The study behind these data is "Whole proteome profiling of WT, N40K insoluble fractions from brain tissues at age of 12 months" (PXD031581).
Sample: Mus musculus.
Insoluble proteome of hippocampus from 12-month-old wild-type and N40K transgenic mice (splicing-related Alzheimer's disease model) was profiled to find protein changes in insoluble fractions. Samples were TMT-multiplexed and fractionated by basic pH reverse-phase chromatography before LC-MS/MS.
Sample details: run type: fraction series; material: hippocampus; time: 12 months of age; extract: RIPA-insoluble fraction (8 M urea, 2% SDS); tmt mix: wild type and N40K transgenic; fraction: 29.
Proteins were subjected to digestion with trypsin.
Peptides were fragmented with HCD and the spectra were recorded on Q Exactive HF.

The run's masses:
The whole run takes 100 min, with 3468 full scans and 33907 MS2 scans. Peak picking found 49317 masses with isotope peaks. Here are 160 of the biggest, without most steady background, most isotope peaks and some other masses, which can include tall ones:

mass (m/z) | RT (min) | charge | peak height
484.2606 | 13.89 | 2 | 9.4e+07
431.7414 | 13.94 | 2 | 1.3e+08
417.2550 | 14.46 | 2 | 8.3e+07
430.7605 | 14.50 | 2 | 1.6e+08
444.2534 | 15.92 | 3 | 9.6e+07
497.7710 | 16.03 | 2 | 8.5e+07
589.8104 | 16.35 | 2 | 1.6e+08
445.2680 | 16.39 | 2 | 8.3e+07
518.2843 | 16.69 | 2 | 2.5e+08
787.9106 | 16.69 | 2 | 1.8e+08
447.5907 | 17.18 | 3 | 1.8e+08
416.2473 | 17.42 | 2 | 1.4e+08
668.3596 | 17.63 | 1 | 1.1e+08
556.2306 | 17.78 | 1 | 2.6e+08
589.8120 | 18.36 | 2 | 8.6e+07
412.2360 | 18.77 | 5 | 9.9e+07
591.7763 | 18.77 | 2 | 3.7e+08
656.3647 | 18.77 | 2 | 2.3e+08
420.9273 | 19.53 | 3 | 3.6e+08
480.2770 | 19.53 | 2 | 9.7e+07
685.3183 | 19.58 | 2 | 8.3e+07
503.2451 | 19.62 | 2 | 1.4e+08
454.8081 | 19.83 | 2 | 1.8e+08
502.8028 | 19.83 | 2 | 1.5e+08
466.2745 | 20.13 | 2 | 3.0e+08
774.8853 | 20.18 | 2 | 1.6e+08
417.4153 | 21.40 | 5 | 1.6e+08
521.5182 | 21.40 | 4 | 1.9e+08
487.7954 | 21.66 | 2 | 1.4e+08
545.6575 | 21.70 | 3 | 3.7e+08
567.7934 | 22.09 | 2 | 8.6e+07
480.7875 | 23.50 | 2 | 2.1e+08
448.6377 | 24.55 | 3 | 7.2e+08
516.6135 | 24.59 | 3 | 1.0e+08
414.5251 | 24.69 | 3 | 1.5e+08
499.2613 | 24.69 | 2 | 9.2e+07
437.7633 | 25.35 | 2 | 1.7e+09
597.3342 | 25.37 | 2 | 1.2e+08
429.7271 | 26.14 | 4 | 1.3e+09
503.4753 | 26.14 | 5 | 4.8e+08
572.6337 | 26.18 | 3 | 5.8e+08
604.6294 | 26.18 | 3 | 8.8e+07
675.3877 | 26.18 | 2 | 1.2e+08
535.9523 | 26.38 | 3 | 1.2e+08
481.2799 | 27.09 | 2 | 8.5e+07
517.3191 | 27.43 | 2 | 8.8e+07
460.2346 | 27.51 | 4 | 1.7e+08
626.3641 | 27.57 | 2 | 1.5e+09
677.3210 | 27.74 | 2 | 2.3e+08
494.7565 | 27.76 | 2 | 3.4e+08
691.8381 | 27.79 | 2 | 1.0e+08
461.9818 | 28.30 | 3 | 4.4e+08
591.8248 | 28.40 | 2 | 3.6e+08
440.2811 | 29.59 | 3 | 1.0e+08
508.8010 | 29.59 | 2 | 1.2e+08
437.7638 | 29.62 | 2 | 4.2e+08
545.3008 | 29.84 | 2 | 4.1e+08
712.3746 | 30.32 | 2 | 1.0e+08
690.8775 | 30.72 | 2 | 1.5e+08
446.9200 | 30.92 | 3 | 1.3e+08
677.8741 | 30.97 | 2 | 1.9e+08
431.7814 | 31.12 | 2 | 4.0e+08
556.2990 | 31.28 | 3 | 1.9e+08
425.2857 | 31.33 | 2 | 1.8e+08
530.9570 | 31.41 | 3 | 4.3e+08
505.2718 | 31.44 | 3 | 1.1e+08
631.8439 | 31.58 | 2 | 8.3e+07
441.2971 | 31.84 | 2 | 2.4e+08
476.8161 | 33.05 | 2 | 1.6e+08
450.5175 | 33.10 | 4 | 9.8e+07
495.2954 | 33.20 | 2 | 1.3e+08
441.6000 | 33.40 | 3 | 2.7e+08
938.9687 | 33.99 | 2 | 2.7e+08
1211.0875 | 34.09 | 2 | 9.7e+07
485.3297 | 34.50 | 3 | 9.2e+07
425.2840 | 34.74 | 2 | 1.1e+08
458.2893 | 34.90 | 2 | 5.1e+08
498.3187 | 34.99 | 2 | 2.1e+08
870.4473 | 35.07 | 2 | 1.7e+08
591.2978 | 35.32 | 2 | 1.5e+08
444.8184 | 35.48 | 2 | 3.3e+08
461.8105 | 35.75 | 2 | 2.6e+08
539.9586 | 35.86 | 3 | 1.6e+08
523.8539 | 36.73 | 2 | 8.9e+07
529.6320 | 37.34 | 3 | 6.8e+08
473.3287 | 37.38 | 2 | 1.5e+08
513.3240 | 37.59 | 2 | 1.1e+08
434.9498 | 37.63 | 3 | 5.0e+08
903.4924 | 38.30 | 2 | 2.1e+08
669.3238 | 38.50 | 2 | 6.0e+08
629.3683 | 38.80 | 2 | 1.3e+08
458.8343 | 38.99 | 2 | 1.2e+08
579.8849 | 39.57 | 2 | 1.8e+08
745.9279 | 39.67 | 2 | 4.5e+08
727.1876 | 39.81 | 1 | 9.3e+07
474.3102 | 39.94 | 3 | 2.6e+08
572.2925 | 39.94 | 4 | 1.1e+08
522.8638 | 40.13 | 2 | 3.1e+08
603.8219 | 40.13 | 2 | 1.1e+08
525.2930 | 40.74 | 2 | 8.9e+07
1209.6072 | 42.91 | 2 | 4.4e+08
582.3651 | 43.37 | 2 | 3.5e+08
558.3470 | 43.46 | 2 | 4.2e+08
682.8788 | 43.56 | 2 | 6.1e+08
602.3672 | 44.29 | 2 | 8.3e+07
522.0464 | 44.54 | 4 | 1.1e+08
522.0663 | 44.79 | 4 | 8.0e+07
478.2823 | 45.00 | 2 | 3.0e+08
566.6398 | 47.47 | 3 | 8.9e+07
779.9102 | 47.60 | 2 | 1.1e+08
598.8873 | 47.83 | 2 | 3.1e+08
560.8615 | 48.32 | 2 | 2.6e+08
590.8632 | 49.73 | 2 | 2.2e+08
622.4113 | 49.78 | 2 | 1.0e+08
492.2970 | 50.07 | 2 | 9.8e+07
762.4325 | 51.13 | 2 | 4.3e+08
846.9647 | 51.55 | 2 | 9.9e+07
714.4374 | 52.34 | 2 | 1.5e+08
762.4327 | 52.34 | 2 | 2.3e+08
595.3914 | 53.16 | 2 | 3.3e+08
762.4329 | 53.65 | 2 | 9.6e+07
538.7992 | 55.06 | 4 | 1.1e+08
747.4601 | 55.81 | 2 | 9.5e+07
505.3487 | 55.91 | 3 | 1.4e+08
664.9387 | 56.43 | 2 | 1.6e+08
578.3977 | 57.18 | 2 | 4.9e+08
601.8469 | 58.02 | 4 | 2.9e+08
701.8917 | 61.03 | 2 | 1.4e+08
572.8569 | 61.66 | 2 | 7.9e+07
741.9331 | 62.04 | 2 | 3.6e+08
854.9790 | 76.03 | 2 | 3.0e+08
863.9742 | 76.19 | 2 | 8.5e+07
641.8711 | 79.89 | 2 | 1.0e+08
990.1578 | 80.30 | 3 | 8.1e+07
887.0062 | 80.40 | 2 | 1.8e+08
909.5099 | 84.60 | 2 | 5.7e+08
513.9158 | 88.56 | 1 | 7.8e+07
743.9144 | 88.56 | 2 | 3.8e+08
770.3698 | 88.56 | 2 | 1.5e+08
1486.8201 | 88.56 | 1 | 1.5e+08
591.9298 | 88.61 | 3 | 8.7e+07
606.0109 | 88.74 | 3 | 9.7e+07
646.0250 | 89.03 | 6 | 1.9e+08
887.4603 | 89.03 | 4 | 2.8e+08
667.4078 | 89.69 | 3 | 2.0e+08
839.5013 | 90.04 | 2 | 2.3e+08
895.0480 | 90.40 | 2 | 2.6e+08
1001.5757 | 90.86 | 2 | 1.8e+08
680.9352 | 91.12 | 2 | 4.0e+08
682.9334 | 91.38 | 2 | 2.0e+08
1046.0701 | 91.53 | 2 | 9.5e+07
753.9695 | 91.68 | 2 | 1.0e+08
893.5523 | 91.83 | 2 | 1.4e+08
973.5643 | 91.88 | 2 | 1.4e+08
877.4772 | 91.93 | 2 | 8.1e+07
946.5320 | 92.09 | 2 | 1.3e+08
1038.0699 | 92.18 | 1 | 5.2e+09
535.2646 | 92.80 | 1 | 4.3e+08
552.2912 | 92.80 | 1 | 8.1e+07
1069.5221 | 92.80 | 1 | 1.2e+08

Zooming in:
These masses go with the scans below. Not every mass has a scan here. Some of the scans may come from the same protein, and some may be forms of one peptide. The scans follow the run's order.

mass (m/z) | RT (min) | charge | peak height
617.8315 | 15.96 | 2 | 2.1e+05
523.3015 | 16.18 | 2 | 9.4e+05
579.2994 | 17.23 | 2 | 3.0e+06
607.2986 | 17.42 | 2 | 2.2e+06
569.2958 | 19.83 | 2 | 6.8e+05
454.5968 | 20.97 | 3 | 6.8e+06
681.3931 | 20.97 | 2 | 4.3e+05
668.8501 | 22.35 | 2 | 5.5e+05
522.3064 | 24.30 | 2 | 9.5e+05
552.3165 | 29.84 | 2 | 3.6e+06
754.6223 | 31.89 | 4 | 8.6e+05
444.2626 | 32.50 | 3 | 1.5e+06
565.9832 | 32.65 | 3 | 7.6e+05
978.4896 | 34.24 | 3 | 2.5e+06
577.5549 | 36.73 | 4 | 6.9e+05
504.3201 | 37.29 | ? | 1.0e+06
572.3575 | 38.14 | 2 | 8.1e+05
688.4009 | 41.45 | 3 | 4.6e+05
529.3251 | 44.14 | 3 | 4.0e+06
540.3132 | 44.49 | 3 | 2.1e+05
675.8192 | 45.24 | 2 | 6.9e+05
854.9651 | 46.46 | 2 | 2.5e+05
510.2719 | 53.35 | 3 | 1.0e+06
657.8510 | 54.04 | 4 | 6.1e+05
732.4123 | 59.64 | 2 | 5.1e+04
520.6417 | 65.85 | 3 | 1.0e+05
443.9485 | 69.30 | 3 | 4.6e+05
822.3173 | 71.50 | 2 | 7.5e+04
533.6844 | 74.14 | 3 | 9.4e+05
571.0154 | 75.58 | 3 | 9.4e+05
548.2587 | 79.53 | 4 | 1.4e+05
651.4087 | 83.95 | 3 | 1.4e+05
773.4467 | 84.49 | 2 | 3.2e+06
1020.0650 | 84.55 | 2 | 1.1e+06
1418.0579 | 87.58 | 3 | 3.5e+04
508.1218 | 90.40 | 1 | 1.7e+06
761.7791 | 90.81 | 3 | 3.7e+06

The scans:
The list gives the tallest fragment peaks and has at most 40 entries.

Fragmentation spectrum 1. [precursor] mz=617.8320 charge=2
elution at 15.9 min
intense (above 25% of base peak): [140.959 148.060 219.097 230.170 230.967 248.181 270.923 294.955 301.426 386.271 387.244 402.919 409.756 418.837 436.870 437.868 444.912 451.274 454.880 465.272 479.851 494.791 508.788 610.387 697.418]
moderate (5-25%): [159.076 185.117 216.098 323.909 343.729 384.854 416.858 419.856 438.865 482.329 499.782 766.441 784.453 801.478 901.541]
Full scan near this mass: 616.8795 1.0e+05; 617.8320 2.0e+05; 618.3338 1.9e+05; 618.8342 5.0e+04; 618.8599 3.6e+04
Proposed sequence: [+229.1629]-RIQSSQSAE - 99%
Source protein: Ribosomal RNA processing protein 1 homolog A (Rrp1, P56183)
Peaks accounted for: y1 at 148.060; y2 at 219.097; intact tag at 230.170; b1 at 386.271; b6^2+ at 465.272; b2-NH3 at 482.329; b7-H2O^2+ at 499.782; b7^2+ at 508.788; b3-NH3 at 610.387; b4-NH3 at 697.418; b5-NH3 at 784.453; b5 at 801.478

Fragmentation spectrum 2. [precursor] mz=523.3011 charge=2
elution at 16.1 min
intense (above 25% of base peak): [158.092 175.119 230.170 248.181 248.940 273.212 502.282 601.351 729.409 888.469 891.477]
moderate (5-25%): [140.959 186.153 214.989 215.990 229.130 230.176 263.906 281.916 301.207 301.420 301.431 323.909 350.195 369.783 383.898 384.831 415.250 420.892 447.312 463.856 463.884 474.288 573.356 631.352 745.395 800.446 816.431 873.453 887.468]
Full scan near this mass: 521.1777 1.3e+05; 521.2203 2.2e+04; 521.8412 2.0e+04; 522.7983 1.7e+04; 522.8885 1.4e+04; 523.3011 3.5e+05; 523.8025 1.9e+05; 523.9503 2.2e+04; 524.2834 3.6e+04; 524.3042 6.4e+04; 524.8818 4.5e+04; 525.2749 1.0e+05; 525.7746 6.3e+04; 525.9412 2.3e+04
Proposed sequence: [+229.1629]-ANSVQAAR - 99%
Source protein: Rabphilin-3A (Rph3a, P47708)
Peaks accounted for: y1-NH3 at 158.092; y1 at 175.119; y2-NH3 at 229.130; intact tag at 230.170; a1 at 273.212; b1 at 301.207; b2 at 415.250; a3 at 474.288; b3 at 502.282; a4 at 573.356; b4 at 601.351; y6 at 631.352; b5 at 729.409; y7 at 745.395; b6 at 800.446

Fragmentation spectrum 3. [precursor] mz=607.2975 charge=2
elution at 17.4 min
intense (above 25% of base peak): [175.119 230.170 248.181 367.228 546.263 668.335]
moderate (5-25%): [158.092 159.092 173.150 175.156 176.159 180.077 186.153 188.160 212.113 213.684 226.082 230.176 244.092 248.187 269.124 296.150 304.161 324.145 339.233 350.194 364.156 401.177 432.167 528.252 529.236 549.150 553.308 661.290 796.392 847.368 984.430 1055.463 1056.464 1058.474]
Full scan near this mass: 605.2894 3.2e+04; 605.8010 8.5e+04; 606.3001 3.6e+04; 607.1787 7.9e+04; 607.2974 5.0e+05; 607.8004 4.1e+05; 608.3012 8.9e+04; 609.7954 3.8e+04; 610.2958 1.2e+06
Proposed sequence: [+229.1629]-HWDQNER - 99%
Source protein: Amino acid transporter heavy chain SLC3A2 (Slc3a2, P10852)
Peaks accounted for: y1-NH3 at 158.092; W immonium at 159.092; y1 at 175.119; intact tag at 230.170; DQ internal at 244.092; y2 at 304.161; a1 at 339.233; b1 at 367.228; y3-NH3 at 401.177; y4-H2O at 528.252; y4-NH3 at 529.236; y4 at 546.263; b2 at 553.308; y5 at 661.290; b3 at 668.335; b4 at 796.392; y6 at 847.368

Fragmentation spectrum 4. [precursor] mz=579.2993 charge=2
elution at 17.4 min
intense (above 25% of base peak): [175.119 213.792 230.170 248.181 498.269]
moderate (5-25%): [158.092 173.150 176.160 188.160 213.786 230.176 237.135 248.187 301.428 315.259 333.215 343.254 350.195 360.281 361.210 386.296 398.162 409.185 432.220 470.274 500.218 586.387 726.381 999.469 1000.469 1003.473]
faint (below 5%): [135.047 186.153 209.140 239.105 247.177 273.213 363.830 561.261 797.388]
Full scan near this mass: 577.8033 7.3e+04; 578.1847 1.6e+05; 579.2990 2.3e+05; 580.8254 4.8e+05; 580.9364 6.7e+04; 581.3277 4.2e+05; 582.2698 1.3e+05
Proposed sequence: [+229.1629]-MHVEQER - 99%
Source protein: Scaffold attachment factor B1 (Safb, D3YXK2)
Peaks accounted for: y1-NH3 at 158.092; y1 at 175.119; intact tag at 230.170; a1 at 333.215; b1 at 361.210; y3 at 432.220; a2 at 470.274; b2 at 498.269; y4 at 561.261; b4 at 726.381; y6 at 797.388

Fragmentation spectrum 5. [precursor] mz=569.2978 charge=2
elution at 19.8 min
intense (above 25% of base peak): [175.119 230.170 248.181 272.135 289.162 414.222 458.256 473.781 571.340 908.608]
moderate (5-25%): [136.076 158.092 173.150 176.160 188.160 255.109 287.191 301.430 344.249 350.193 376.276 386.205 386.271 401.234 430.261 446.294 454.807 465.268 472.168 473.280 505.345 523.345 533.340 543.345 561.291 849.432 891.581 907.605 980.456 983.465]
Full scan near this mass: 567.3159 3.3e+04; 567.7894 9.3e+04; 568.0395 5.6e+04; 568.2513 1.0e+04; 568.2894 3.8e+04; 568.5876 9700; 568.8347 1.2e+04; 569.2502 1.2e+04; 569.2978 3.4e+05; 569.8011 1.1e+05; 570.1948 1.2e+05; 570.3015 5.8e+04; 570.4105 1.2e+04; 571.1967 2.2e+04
Proposed sequence: [+229.1629]-GNGIYDNR - 99%
Source protein: F-box only protein 10 (Fbxo10, Q7TQF2)
Peaks accounted for: Y immonium at 136.076; y1-NH3 at 158.092; y1 at 175.119; intact tag at 230.170; y2-NH3 at 272.135; b1 at 287.191; y2 at 289.162; b2 at 401.234; a3 at 430.261; b3 at 458.256; a4 at 543.345; b4 at 571.340; b6 at 849.432

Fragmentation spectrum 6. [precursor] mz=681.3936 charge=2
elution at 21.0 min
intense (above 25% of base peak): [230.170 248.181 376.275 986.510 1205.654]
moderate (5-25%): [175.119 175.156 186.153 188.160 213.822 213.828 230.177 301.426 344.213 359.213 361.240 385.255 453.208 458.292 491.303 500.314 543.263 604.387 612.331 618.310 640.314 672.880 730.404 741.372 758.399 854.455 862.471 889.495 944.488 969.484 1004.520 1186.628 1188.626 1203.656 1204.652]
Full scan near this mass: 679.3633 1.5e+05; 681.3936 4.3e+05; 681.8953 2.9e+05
Proposed sequence: [+229.1629]-NREELDK[+229.1629] - 99%
Source protein: Keratin, type I cytoskeletal 18 (Krt18, P05784) (or a close relative)
Peaks accounted for: intact tag at 230.170; b1 at 344.213; y1 at 376.275; y2 at 491.303; b2 at 500.314; y3 at 604.387; b3-NH3 at 612.331; precursor-NH3^2+ at 672.880; a4 at 730.404; b4-NH3 at 741.372; b4 at 758.399; b5-NH3 at 854.455; y5 at 862.471; b6-NH3 at 969.484; b6 at 986.510

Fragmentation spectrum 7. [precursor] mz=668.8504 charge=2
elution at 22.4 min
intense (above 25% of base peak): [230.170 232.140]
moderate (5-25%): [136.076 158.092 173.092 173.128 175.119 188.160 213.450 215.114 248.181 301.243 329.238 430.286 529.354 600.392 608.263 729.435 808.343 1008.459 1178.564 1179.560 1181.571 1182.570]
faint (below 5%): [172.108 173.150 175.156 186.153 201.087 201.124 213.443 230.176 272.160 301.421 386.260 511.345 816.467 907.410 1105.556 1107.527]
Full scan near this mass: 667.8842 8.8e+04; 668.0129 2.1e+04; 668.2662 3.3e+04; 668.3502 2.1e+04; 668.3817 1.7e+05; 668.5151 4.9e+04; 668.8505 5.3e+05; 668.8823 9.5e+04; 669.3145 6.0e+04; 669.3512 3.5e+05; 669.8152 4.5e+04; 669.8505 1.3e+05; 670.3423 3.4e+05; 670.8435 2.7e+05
Proposed sequence: [+229.1629]-VTVAESSSDGR - 99%
Source protein: Synaptotagmin-12 (Syt12, Q920N7)
Peaks accounted for: y1-NH3 at 158.092; AE-CO internal at 173.092; TV-CO internal at 173.128; y1 at 175.119; AE internal at 201.087; TV internal at 201.124; y2-NH3 at 215.114; intact tag at 230.170; y2 at 232.140; TVA internal at 272.160; a1 at 301.243; b1 at 329.238; b2 at 430.286; b3-H2O at 511.345; b3 at 529.354; b4 at 600.392; y6 at 608.263; b5 at 729.435; y8 at 808.343; b6 at 816.467; y9 at 907.410; y10 at 1008.459; b9 at 1105.556

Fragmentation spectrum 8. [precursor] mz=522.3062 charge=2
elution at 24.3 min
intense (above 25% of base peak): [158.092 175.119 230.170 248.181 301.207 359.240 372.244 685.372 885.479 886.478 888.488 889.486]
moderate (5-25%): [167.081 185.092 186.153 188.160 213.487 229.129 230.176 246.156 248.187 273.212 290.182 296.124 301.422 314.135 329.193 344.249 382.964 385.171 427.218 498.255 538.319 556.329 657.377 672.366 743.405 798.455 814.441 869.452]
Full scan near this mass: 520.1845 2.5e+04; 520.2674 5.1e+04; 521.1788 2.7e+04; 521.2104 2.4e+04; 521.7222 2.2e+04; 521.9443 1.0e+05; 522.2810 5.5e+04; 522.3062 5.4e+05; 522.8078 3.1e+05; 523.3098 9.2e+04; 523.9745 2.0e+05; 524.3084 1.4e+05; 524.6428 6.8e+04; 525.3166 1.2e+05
Proposed sequence: [+229.1629]-AAPSELAR - 99%
Source protein: Talin rod domain-containing protein 1 (Tlnrd1, Q9ERE8)
Peaks accounted for: y1-NH3 at 158.092; PS-H2O internal at 167.081; y1 at 175.119; PS internal at 185.092; y2-NH3 at 229.129; intact tag at 230.170; y2 at 246.156; a1 at 273.212; PSE-H2O internal at 296.124; b1 at 301.207; PSE internal at 314.135; a2 at 344.249; y3 at 359.240; b2 at 372.244; APSE internal at 385.171; PSEL internal at 427.218; PSELA internal at 498.255; b4-H2O at 538.319; b4 at 556.329; a5 at 657.377; y6 at 672.366; b5 at 685.372; y7 at 743.405; b6 at 798.455

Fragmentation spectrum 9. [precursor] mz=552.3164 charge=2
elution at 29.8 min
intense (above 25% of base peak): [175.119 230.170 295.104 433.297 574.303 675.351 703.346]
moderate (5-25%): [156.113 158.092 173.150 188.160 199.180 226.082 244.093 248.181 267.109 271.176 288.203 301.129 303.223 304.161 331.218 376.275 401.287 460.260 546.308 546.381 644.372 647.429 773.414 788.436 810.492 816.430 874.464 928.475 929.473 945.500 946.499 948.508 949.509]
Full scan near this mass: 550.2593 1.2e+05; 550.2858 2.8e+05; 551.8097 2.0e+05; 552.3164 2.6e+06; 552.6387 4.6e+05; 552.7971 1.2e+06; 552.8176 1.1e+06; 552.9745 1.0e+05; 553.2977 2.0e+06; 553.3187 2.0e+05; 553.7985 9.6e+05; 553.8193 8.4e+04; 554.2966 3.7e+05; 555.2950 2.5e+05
Proposed sequence: [+229.1629]-TENELLR - 99%
Source protein: Coronin-2B (Coro2b, Q8BH44)
Peaks accounted for: y1-NH3 at 158.092; y1 at 175.119; EN-H2O internal at 226.082; intact tag at 230.170; EN internal at 244.093; y2-NH3 at 271.176; y2 at 288.203; a1 at 303.223; b1 at 331.218; y3 at 401.287; b2 at 460.260; a3 at 546.308; b3 at 574.303; y5 at 644.372; a4 at 675.351; b4 at 703.346; y6 at 773.414; a5 at 788.436; b5 at 816.430

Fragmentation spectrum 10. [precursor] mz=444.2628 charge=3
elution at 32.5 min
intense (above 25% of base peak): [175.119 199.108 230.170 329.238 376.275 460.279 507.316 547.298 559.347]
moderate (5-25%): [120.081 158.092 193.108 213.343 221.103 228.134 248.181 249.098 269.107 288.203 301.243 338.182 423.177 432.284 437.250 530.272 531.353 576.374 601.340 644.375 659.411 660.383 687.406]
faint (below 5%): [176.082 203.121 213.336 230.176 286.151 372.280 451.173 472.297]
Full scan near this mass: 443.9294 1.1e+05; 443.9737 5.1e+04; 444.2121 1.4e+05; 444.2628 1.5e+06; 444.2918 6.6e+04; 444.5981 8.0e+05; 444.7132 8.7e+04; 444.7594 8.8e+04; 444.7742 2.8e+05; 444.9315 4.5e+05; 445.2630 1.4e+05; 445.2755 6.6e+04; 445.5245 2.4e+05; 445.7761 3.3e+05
Proposed sequence: [+229.1629]-VMVQHMK[+229.1629] - 99%
Source protein: Inactive phospholipase C-like protein 2 (Plcl2, Q8K394)
Peaks accounted for: VQ internal at 228.134; intact tag at 230.170; HM internal at 269.107; a1 at 301.243; b1 at 329.238; y1 at 376.275; a2 at 432.284; b2 at 460.279; y2 at 507.316; a3 at 531.353; b3 at 559.347; y3 at 644.375; a4 at 659.411; b4 at 687.406

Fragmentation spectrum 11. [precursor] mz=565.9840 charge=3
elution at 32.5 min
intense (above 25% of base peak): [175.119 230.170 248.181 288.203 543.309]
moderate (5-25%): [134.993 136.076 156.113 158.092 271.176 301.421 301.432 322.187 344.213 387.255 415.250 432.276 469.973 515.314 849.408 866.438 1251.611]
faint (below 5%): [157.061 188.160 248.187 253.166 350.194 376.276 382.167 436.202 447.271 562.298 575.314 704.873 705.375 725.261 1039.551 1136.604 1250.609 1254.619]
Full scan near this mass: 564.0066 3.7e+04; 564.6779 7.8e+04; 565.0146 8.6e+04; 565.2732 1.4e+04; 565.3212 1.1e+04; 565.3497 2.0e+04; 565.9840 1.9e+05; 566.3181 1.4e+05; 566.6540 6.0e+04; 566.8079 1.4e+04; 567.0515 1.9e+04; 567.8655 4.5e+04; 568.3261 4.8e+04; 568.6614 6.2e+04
Proposed sequence: [+229.1629]-NAQPPIRDATDLR - 95%
Source protein: Inactive phospholipase C-like protein 2 (Plcl2, Q8K394)
Peaks accounted for: y1-NH3 at 158.092; y1 at 175.119; intact tag at 230.170; y2-NH3 at 271.176; y2 at 288.203; b1 at 344.213; a2 at 387.255; b2 at 415.250; a3 at 515.314; b3 at 543.309; y5 at 575.314; b11^2+ at 704.873; b11^2+ isotope at 705.375; y9-NH3 at 1039.551; y10-NH3 at 1136.604

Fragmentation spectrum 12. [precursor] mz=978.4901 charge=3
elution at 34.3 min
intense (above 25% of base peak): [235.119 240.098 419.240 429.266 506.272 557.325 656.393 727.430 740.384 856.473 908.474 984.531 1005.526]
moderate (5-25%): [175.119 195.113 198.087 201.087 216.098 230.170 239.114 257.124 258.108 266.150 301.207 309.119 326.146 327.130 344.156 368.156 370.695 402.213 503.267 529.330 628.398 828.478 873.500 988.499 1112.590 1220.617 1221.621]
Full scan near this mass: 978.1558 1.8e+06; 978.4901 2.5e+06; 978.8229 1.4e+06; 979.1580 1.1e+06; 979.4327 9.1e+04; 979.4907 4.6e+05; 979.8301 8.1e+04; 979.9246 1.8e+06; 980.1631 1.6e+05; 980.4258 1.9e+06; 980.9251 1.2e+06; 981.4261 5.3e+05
Proposed sequence: [+229.1629]-AQQVAEQQSQQEQGGTPPAPHSPFR isolated at M+1 - 95%
Source protein: Rho GTPase-activating protein 33 (Arhgap33, Q80YF9)
Peaks accounted for: y1 at 175.119; PP internal at 195.113; QS-H2O internal at 198.087; AE internal at 201.087; QS internal at 216.098; intact tag at 230.170; PH internal at 235.119; EQ-H2O internal at 240.098; QQ internal at 257.124; EQ internal at 258.108; PPA internal at 266.150; b1 at 301.207; QQS-H2O internal at 326.146; QQS internal at 344.156; y6^2+ at 370.695; y3-NH3 at 402.213; y3 at 419.240; b2 at 429.266; y9^2+ at 503.267; y4 at 506.272; a3 at 529.330; b3 at 557.325; a4 at 628.398; b4 at 656.393; b5 at 727.430; y6 at 740.384; a6 at 828.478; b6 at 856.473; y8 at 908.474; b7 at 984.531; y9-NH3 at 988.499; y9 at 1005.526; b8 at 1112.590; y12 at 1220.617; y12 isotope at 1221.621

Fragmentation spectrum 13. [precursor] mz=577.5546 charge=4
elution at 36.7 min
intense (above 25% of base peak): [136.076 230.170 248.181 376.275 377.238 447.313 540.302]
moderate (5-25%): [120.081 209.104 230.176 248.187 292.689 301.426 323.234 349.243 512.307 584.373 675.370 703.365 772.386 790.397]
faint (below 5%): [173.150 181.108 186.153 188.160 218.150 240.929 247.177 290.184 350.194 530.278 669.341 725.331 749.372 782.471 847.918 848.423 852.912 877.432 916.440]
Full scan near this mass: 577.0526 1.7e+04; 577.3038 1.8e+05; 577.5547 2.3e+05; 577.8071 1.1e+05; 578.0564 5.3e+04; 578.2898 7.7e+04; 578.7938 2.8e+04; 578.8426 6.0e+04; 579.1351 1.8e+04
Proposed sequence: unknown

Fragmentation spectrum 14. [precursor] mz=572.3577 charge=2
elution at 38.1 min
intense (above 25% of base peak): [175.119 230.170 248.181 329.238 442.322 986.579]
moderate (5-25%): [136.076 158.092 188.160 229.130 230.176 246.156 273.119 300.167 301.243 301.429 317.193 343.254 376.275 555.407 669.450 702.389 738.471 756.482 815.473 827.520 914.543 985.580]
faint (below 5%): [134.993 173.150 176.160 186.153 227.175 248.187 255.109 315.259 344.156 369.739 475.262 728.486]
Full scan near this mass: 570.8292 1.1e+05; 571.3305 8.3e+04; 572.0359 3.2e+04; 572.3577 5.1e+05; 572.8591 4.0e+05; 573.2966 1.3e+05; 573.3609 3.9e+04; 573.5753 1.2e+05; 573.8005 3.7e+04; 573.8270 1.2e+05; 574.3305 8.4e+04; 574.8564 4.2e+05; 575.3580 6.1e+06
Proposed sequence: [+229.1629]-VLLNSAAAR - 99%
Source protein: Potassium voltage-gated channel subfamily KQT member 5 (Kcnq5, Q9JK45)
Peaks accounted for: y1-NH3 at 158.092; y1 at 175.119; LL internal at 227.175; y2-NH3 at 229.130; intact tag at 230.170; y2 at 246.156; NSA-H2O internal at 255.109; NSA internal at 273.119; y3-NH3 at 300.167; a1 at 301.243; y3 at 317.193; b1 at 329.238; NSAA internal at 344.156; b2 at 442.322; y5 at 475.262; b3 at 555.407; b4 at 669.450; y7 at 702.389; a5 at 728.486; b5-H2O at 738.471; b5 at 756.482; y8 at 815.473; b6 at 827.520

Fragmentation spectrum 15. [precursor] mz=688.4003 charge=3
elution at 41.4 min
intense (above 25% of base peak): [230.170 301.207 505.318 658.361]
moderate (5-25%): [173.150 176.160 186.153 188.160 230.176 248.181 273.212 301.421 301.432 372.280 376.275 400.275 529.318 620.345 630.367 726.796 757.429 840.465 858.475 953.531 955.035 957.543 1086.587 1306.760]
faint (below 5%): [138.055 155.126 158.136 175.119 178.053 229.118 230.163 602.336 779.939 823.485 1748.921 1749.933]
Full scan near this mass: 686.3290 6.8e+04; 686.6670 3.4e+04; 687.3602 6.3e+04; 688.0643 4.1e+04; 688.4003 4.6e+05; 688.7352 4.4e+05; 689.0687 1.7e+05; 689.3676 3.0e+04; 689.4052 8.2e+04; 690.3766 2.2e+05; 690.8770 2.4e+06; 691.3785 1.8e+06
Proposed sequence: [+229.1629]-AVEEVTVEK[+229.1629]N[+0.9840]EK[+229.1629] - 99%
Source protein: Tight junction protein 1 (Tjp1, P39447)
Peaks accounted for: VE internal at 229.118; intact tag at 230.170; a1 at 273.212; b1 at 301.207; a2 at 372.280; y1 at 376.275; b2 at 400.275; y2 at 505.318; b3 at 529.318; y3-H2O at 602.336; y3 at 620.345; a4 at 630.367; b4 at 658.361; b5 at 757.429; b10^2+ at 779.939; b6-H2O at 840.465; b6 at 858.475; b7 at 957.543; b8 at 1086.587; y7 at 1306.760

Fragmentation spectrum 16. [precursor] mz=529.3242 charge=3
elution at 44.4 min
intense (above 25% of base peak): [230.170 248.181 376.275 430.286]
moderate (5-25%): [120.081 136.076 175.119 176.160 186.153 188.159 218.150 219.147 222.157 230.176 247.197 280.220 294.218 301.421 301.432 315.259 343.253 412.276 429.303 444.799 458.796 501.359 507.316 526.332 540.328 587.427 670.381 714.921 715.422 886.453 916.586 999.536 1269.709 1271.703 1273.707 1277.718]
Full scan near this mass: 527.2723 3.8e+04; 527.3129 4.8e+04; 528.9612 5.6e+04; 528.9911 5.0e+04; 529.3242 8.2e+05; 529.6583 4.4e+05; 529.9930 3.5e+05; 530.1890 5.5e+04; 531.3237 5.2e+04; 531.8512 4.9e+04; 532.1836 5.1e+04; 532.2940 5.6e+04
Proposed sequence: [+229.1629]-K[+229.1629]LSEYMK[+229.1629] - 99%
Source protein: Protein RUFY3 (Rufy3, Q9D394)
Peaks accounted for: Y immonium at 136.076; intact tag at 230.170; b1^2+ at 294.218; y1 at 376.275; b4^2+ at 458.796; y2 at 507.316; b5^2+ at 540.328; b1 at 587.427; y3 at 670.381; y5 at 886.453; b4 at 916.586; y6 at 999.536

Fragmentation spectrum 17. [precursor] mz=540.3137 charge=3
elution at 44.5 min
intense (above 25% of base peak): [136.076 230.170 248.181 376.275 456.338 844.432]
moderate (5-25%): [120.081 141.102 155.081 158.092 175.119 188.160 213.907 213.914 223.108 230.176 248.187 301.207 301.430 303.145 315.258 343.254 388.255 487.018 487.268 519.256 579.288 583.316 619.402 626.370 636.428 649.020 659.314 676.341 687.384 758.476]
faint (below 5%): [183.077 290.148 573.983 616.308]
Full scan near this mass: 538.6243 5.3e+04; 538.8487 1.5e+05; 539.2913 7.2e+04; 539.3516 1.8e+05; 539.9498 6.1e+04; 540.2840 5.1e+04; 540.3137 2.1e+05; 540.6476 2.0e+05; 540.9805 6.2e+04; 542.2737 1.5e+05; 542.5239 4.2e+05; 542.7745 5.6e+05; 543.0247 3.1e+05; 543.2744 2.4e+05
Proposed sequence: [+229.1629]-LLYRPAPPSYGR - 99%
Source protein: Rho GTPase-activating protein 33 (Arhgap33, Q80YF9)
Peaks accounted for: Y immonium at 136.076; y1-NH3 at 158.092; y1 at 175.119; intact tag at 230.170; y5^2+ at 290.148; a1 at 315.258; b1 at 343.254; b4^2+ at 388.255; b2 at 456.338; y5 at 579.288; b3 at 619.402; y6-NH3 at 659.314; y6 at 676.341; b4-NH3 at 758.476; y8 at 844.432

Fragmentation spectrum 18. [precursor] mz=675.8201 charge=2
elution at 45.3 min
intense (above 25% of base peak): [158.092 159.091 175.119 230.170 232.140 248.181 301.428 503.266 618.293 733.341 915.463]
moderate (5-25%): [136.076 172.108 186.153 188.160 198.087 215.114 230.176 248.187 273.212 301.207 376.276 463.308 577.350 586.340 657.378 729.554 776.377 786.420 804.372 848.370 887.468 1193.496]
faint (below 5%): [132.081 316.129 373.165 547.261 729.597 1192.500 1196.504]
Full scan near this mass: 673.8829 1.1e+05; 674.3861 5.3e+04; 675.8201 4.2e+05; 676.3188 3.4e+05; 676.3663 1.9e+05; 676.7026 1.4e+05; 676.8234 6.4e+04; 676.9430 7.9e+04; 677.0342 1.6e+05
Proposed sequence: [+229.1629]-ASDDWWEGR - 99%
Source protein: SLIT-ROBO Rho GTPase-activating protein 2 (Srgap2, Q91Z67)
Peaks accounted for: y1-NH3 at 158.092; W immonium at 159.091; y1 at 175.119; y2-NH3 at 215.114; intact tag at 230.170; y2 at 232.140; a1 at 273.212; b1 at 301.207; WE internal at 316.129; WW internal at 373.165; b3 at 503.266; y4 at 547.261; b4 at 618.293; y5 at 733.341; a5 at 776.377; b5 at 804.372; y6 at 848.370

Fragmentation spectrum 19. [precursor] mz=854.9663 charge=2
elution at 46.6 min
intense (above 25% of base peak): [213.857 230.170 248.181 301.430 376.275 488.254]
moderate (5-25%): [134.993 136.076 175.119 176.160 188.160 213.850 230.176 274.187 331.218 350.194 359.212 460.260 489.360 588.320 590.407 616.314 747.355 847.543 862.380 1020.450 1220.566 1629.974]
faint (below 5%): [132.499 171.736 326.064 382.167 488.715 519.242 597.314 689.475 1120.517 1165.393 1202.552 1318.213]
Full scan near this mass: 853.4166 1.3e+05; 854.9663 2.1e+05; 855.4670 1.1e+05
Proposed sequence: [+229.1629]-EEQMDGTVTLK[+229.1629] - 99%
Source protein: DNA damage-binding protein 1 (Ddb1, Q3U1J4)
Peaks accounted for: intact tag at 230.170; a1 at 331.218; b1 at 359.212; y1 at 376.275; a2 at 460.260; b2 at 488.254; y2 at 489.360; a3 at 588.320; y3 at 590.407; b3 at 616.314; y4 at 689.475; b4 at 747.355; y6 at 847.543; b5 at 862.380; b7 at 1020.450; b9-H2O at 1202.552; b9 at 1220.566

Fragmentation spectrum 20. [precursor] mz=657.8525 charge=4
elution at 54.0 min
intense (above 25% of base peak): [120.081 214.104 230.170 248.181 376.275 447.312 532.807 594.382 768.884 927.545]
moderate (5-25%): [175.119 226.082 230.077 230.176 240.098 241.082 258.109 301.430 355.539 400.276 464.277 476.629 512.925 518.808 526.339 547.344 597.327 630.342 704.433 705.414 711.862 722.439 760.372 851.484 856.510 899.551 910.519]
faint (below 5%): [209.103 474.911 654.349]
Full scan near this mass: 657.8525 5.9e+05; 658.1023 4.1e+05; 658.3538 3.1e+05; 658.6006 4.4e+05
Proposed sequence: [+229.1629]-ERDILAHENDNLQEQFAK[+229.1629] - 99%
Source protein: Testis specific 10 (Tsga10, A0A668KLF4)
Peaks accounted for: F immonium at 120.081; AH internal at 209.103; ND internal at 230.077; intact tag at 230.170; QE-H2O internal at 240.098; QE internal at 258.109; b7^3+ at 355.539; y1 at 376.275; y2 at 447.312; b6^2+ at 464.277; b10^3+ at 474.911; b11^3+ at 512.925; b7^2+ at 532.807; y3 at 594.382; b8^2+ at 597.327; b3 at 630.342; b9^2+ at 654.349; y4-H2O at 704.433; y4-NH3 at 705.414; b10^2+ at 711.862; y4 at 722.439; b11-NH3^2+ at 760.372; b11^2+ at 768.884; y5 at 851.484; b5 at 856.510; a6 at 899.551; b6-NH3 at 910.519; b6 at 927.545

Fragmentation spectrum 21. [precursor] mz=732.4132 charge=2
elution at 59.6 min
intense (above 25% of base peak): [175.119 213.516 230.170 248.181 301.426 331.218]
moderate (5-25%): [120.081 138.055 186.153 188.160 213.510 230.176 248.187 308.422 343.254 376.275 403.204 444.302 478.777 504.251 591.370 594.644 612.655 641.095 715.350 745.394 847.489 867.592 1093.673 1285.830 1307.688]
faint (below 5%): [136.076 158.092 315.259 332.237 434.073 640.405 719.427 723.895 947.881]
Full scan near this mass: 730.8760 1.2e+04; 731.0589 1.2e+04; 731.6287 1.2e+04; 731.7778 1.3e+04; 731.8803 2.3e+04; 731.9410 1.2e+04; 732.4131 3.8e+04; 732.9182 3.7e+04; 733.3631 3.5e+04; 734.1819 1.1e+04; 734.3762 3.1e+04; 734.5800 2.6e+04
Proposed sequence: [+229.1629]-TIFQQITNNR - 99%
Source protein: F-box only protein 10 (Fbxo10, Q7TQF2)
Peaks accounted for: F immonium at 120.081; y1-NH3 at 158.092; y1 at 175.119; intact tag at 230.170; b1 at 331.218; y3 at 403.204; b2 at 444.302; y4 at 504.251; b3 at 591.370; b4 at 719.427; precursor-NH3^2+ at 723.895; y6 at 745.394; b5 at 847.489

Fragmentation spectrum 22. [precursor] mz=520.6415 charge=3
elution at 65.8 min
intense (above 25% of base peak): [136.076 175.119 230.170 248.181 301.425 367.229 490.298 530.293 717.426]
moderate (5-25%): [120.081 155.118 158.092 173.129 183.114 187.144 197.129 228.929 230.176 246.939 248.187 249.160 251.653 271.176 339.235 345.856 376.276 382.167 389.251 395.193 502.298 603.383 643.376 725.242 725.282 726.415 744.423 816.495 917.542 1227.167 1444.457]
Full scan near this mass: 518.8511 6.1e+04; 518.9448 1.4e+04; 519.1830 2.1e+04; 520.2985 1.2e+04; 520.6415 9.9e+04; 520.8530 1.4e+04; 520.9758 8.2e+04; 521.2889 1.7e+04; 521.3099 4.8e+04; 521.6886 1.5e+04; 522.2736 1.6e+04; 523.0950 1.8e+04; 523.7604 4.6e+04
Proposed sequence: [+229.1629]-HYLTVNLTTLR - 99%
Source protein: Ubiquitin carboxyl-terminal hydrolase 33 (Usp33, Q8R5K2)
Peaks accounted for: Y immonium at 136.076; y1-NH3 at 158.092; y1 at 175.119; intact tag at 230.170; y2-NH3 at 271.176; a1 at 339.235; b1 at 367.229; y3 at 389.251; y4 at 490.298; a2 at 502.298; b2 at 530.293; y5 at 603.383; b3 at 643.376; y6 at 717.426; b4-H2O at 726.415; b4 at 744.423; y7 at 816.495; y8 at 917.542

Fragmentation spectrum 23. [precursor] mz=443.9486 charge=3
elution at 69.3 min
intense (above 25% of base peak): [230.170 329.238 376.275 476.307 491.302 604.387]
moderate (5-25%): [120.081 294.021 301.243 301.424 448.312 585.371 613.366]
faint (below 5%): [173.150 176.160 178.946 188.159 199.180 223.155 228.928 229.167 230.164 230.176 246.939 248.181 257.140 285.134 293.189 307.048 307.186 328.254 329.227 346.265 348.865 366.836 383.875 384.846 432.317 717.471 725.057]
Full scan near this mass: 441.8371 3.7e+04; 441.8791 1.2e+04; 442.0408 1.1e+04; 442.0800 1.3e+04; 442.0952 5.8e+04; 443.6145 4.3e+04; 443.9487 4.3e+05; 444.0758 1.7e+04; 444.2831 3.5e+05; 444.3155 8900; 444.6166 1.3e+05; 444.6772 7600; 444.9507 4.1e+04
Proposed sequence: [+229.1629]-VFHILDK[+229.1629] - 99%
Source protein: Parvalbumin alpha (Pvalb, P32848)
Peaks accounted for: F immonium at 120.081; intact tag at 230.170; FH-CO internal at 257.140; FH internal at 285.134; a1 at 301.243; b3^2+ at 307.186; b1 at 329.238; y1 at 376.275; a2 at 448.312; b2 at 476.307; y2 at 491.302; a3 at 585.371; y3 at 604.387; b3 at 613.366; y4 at 717.471

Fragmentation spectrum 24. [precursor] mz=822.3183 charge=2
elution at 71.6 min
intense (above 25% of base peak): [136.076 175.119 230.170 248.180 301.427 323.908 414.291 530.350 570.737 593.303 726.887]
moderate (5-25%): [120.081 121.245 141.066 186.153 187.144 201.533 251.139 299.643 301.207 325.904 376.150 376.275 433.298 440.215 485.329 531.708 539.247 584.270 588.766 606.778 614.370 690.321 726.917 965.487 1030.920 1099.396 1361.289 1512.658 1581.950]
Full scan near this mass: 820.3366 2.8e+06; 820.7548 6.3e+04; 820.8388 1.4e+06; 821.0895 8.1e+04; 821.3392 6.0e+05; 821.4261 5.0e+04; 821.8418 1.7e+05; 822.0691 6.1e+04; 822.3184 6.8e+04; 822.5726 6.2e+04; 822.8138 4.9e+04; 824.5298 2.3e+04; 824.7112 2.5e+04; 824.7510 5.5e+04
Proposed sequence: no confident match

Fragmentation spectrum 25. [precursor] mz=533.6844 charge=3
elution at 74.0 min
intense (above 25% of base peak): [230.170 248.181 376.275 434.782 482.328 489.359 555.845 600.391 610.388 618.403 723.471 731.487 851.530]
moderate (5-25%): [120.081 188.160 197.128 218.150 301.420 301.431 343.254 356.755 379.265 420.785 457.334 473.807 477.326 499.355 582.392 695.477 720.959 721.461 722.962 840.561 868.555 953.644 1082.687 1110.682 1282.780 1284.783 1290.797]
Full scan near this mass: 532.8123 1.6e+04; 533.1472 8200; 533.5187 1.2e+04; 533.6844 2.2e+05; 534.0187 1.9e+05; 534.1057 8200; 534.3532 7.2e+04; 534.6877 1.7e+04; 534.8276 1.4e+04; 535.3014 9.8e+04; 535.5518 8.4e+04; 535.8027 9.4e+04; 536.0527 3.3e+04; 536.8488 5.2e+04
Proposed sequence: [+229.1629]-LRQLQLELK[+229.1629] - 99%
Source protein: Coronin-2B (Coro2b, Q8BH44)
Peaks accounted for: intact tag at 230.170; b1 at 343.254; y1 at 376.275; b5^2+ at 434.782; b2-NH3 at 482.328; y2 at 489.359; b2 at 499.355; b7^2+ at 555.845; y3-H2O at 600.391; b3-NH3 at 610.388; y3 at 618.403; b4-NH3 at 723.471; y4 at 731.487; a5 at 840.561; b5-NH3 at 851.530; b5 at 868.555; y7-H2O at 1082.687; b7 at 1110.682

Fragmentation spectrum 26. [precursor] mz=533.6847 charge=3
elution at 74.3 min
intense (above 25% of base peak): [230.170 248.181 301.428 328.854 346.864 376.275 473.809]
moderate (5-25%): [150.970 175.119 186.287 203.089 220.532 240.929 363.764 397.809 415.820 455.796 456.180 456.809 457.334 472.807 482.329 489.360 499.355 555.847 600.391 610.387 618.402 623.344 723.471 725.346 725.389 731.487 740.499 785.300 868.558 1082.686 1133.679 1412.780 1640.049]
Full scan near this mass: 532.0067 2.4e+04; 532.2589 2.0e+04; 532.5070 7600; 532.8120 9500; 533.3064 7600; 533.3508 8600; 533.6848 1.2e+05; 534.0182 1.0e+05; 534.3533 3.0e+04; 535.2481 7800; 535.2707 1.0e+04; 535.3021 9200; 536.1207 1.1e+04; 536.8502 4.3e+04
Same precursor as scan 25 and at about the same time. Shared peaks include that scan's b2, b5, b7^2+, y1, y2, y3 and y4.
Proposed sequence: [+229.1629]-LRQLQLELK[+229.1629] - 99%
Source protein: Coronin-2B (Coro2b, Q8BH44)
Peaks accounted for: intact tag at 230.170; y1 at 376.275; b2-NH3 at 482.329; y2 at 489.360; b2 at 499.355; b7^2+ at 555.847; y3-H2O at 600.391; b3-NH3 at 610.387; y3 at 618.402; b4-NH3 at 723.471; y4 at 731.487; b4 at 740.499; b5 at 868.558; y7-H2O at 1082.686

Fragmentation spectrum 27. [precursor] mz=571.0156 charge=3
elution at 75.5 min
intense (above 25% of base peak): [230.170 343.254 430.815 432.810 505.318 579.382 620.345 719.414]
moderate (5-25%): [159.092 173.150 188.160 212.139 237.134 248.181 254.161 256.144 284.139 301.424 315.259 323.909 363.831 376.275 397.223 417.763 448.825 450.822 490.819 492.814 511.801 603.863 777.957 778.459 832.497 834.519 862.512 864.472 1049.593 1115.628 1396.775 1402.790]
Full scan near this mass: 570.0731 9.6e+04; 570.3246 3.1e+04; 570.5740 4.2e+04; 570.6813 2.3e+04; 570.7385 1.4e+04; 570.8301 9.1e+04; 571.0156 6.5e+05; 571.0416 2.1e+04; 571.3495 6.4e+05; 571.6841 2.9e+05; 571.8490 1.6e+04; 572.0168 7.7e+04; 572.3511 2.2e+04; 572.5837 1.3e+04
Proposed sequence: [+229.1629]-LPRPWIVDEK[+229.1629] - 99%
Source protein: E3 ubiquitin-protein ligase MIB1 (Mib1, Q80SY4)
Peaks accounted for: W immonium at 159.092; intact tag at 230.170; a1 at 315.259; b1 at 343.254; y1 at 376.275; PWI internal at 397.223; y2 at 505.318; b3-NH3 at 579.382; b8^2+ at 603.863; y3 at 620.345; y4 at 719.414; y5 at 832.497; b5-NH3 at 862.512; y7 at 1115.628

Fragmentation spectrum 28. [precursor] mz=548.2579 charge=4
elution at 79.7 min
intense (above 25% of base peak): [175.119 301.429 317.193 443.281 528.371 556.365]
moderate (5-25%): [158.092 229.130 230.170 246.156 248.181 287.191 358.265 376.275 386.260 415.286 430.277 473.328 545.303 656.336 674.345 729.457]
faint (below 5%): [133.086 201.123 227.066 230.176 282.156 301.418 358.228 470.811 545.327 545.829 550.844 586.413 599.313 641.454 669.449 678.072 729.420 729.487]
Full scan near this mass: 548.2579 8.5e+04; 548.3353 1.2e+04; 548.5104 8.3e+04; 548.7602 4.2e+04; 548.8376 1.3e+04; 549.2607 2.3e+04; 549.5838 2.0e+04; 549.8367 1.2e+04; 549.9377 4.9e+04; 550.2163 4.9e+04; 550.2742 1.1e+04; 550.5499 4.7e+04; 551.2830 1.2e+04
Proposed sequence: unidentified

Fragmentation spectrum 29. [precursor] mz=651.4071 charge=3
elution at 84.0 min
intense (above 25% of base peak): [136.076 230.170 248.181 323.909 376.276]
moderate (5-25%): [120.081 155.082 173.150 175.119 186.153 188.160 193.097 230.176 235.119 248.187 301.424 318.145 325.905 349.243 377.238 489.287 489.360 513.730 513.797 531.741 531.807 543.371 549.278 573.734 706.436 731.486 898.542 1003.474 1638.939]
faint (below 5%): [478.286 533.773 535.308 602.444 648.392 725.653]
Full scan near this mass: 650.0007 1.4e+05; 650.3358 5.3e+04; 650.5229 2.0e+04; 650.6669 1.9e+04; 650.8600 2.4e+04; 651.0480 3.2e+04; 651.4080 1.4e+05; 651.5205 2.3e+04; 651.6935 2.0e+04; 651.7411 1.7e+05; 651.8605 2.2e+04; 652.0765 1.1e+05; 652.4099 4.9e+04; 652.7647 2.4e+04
Proposed sequence: [+229.1629]-FTGLSK[+229.1629]EELLK[+229.1629] - 98%
Source protein: Amino acid transporter heavy chain SLC3A2 (Slc3a2, P10852)
Peaks accounted for: F immonium at 120.081; intact tag at 230.170; a1 at 349.243; y1 at 376.276; b1 at 377.238; b2 at 478.286; y2 at 489.360; b3 at 535.308; y3 at 602.444; b4 at 648.392; y4 at 731.486

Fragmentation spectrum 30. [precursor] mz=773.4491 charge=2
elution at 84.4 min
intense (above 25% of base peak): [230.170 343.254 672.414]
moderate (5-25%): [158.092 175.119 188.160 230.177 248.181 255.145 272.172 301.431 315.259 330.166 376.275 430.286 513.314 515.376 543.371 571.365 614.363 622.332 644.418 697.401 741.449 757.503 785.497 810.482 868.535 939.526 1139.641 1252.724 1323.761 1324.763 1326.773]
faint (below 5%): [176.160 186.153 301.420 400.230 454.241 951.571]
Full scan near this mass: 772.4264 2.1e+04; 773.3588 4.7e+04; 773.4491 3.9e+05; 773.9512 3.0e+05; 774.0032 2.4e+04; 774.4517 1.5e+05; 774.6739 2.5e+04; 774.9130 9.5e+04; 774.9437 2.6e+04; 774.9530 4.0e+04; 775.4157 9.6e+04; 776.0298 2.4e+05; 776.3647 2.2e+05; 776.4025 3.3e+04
Proposed sequence: [+229.1629]-ISLEIM[+15.9949]TLQPR - 99%
Source protein: Flotillin-2 (Flot2, Q60634)
Peaks accounted for: y1-NH3 at 158.092; y1 at 175.119; intact tag at 230.170; y2-NH3 at 255.145; y2 at 272.172; a1 at 315.259; SLE internal at 330.166; b1 at 343.254; y3 at 400.230; b2 at 430.286; y4 at 513.314; a3 at 515.376; b3 at 543.371; y5 at 614.363; a4 at 644.418; b4 at 672.414; y6-CH4SO at 697.401; precursor-CH4SO^2+ at 741.449; a5 at 757.503; b5 at 785.497; y7-CH4SO at 810.482; b6-CH4SO at 868.535; y8-CH4SO at 939.526; y10-CH4SO at 1139.641

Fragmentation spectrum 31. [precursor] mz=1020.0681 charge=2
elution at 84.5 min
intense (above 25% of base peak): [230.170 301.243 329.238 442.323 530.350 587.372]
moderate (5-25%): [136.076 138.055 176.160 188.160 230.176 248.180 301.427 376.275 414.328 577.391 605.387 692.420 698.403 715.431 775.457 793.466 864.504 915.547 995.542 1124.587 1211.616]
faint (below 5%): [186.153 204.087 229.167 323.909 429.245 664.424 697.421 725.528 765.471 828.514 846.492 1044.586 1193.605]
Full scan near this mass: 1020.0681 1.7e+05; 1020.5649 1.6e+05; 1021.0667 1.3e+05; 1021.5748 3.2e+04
Proposed sequence: [+229.1629]-VLYSTAMESIQGPGK[+229.1629] - 99%
Source protein: Phosphatidylinositol 4-phosphate 5-kinase type-1 beta (Pip5k1b, P70181)
Peaks accounted for: Y immonium at 136.076; intact tag at 230.170; a1 at 301.243; b1 at 329.238; y1 at 376.275; a2 at 414.328; b2 at 442.323; y3 at 530.350; a3 at 577.391; y4 at 587.372; b3 at 605.387; a4 at 664.424; b4 at 692.420; y5-NH3 at 698.403; y5 at 715.431; a5 at 765.471; b5-H2O at 775.457; b5 at 793.466; y6 at 828.514; b6-H2O at 846.492; b6 at 864.504; y7 at 915.547; b7 at 995.542; y8 at 1044.586; b8 at 1124.587; b9-H2O at 1193.605; b9 at 1211.616

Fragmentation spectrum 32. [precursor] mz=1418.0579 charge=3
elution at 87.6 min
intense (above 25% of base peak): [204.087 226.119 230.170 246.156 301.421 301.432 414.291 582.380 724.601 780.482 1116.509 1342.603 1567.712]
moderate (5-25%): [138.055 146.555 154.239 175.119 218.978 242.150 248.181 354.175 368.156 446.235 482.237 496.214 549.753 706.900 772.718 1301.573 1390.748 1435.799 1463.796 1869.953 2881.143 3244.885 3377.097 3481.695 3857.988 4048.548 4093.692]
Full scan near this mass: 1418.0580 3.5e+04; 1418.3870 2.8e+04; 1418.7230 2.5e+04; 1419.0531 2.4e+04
Proposed sequence: [+229.1629]-IAPAPTPTDAEGLPQQQQLQQLEPQPEC[+57.0215]QGPVEAEAR isolated at M+1 - 80%; else another sequence or form - 20%
Source protein: Protein phosphatase 1 regulatory subunit 3F (Ppp1r3f, Q9JIG4), if the peptide is right
Peaks accounted for: y1 at 175.119; intact tag at 230.170; y2 at 246.156; PQQ internal at 354.175; b2 at 414.291; y4 at 446.235; PQQQ internal at 482.237; y10-H2O^2+ at 549.753; b4 at 582.380; b6 at 780.482; y10 at 1116.509; y12 at 1342.603; a13 at 1435.799; b13 at 1463.796; y14 at 1567.712

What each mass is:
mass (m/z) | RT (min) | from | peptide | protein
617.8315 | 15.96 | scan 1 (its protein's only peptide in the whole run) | [+229.1629]-RIQSSQSAE | Rrp1 (rests on one peptide)
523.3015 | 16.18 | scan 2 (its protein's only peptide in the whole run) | [+229.1629]-ANSVQAAR | Rph3a (rests on one peptide)
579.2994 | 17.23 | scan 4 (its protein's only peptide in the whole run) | [+229.1629]-MHVEQER | Safb (rests on one peptide)
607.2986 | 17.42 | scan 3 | [+229.1629]-HWDQNER | Slc3a2
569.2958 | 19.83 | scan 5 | [+229.1629]-GNGIYDNR | Fbxo10
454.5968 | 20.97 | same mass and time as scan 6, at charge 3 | [+229.1629]-NREELDK[+229.1629] | Krt18 (or a close relative)
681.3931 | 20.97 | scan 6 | [+229.1629]-NREELDK[+229.1629] | Krt18 (or a close relative)
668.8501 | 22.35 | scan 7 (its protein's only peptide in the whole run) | [+229.1629]-VTVAESSSDGR | Syt12 (rests on one peptide)
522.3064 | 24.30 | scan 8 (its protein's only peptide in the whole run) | [+229.1629]-AAPSELAR | Tlnrd1 (rests on one peptide)
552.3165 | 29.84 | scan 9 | [+229.1629]-TENELLR | Coro2b
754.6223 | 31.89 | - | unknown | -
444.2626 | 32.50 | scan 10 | [+229.1629]-VMVQHMK[+229.1629] | Plcl2
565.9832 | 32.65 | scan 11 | [+229.1629]-NAQPPIRDATDLR | Plcl2
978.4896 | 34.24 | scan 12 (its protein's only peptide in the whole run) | [+229.1629]-AQQVAEQQSQQEQGGTPPAPHSPFR isolated at M+1 | Arhgap33 (rests on one peptide)
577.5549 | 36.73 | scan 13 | unknown | -
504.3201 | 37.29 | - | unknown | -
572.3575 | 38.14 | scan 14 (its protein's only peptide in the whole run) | [+229.1629]-VLLNSAAAR | Kcnq5 (rests on one peptide)
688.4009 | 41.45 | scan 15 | [+229.1629]-AVEEVTVEK[+229.1629]N[+0.9840]EK[+229.1629] | Tjp1
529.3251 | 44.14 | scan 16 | [+229.1629]-K[+229.1629]LSEYMK[+229.1629] | Rufy3
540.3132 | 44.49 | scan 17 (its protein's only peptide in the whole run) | [+229.1629]-LLYRPAPPSYGR | Arhgap33 (rests on one peptide)
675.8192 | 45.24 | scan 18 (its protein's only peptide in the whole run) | [+229.1629]-ASDDWWEGR | Srgap2 (rests on one peptide)
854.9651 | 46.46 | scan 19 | [+229.1629]-EEQMDGTVTLK[+229.1629] | Ddb1
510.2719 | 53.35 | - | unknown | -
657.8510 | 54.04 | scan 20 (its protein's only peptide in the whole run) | [+229.1629]-ERDILAHENDNLQEQFAK[+229.1629] | Tsga10 (rests on one peptide)
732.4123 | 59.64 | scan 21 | [+229.1629]-TIFQQITNNR | Fbxo10
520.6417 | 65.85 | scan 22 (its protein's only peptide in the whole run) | [+229.1629]-HYLTVNLTTLR | Usp33 (rests on one peptide)
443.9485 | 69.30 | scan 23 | [+229.1629]-VFHILDK[+229.1629] | Pvalb
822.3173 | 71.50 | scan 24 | unknown | -
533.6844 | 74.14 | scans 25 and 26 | [+229.1629]-LRQLQLELK[+229.1629] | Coro2b
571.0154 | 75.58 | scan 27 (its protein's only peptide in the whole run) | [+229.1629]-LPRPWIVDEK[+229.1629] | Mib1 (rests on one peptide)
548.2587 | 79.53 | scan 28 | unknown | -
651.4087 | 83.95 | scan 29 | [+229.1629]-FTGLSK[+229.1629]EELLK[+229.1629] | Slc3a2
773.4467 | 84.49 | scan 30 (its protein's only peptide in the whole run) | [+229.1629]-ISLEIM[+15.9949]TLQPR | Flot2 (rests on one peptide)
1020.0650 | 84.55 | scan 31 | [+229.1629]-VLYSTAMESIQGPGK[+229.1629] | Pip5k1b
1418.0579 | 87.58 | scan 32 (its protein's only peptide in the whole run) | [+229.1629]-IAPAPTPTDAEGLPQQQQLQQLEPQPEC[+57.0215]QGPVEAEAR isolated at M+1 (uncertain) | Ppp1r3f, if the peptide is right (rests on one peptide)
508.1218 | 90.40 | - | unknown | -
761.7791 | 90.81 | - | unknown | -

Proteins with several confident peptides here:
- Scans 3 and 29: 2 peptides of Amino acid transporter heavy chain SLC3A2 (Slc3a2, P10852). These scans cover residues 54-64 and 449-455 of its 526 residues.
- Scans 5 and 21: 2 peptides of F-box only protein 10 (Fbxo10, Q7TQF2). These scans cover residues 790-797 and 869-878 of its 950 residues.
- Scans 9, 25 and 26: 2 peptides of Coronin-2B (Coro2b, Q8BH44). These scans cover residues 434-440 and 463-471 of its 480 residues.
- Scans 10 and 11: 2 peptides of Inactive phospholipase C-like protein 2 (Plcl2, Q8K394). These scans cover residues 531-537 and 923-935 of its 1128 residues.
- Scans 12 and 17: 2 peptides of Rho GTPase-activating protein 33 (Arhgap33, Q80YF9). These scans cover residues 928-952 and 1252-1263 of its 1305 residues.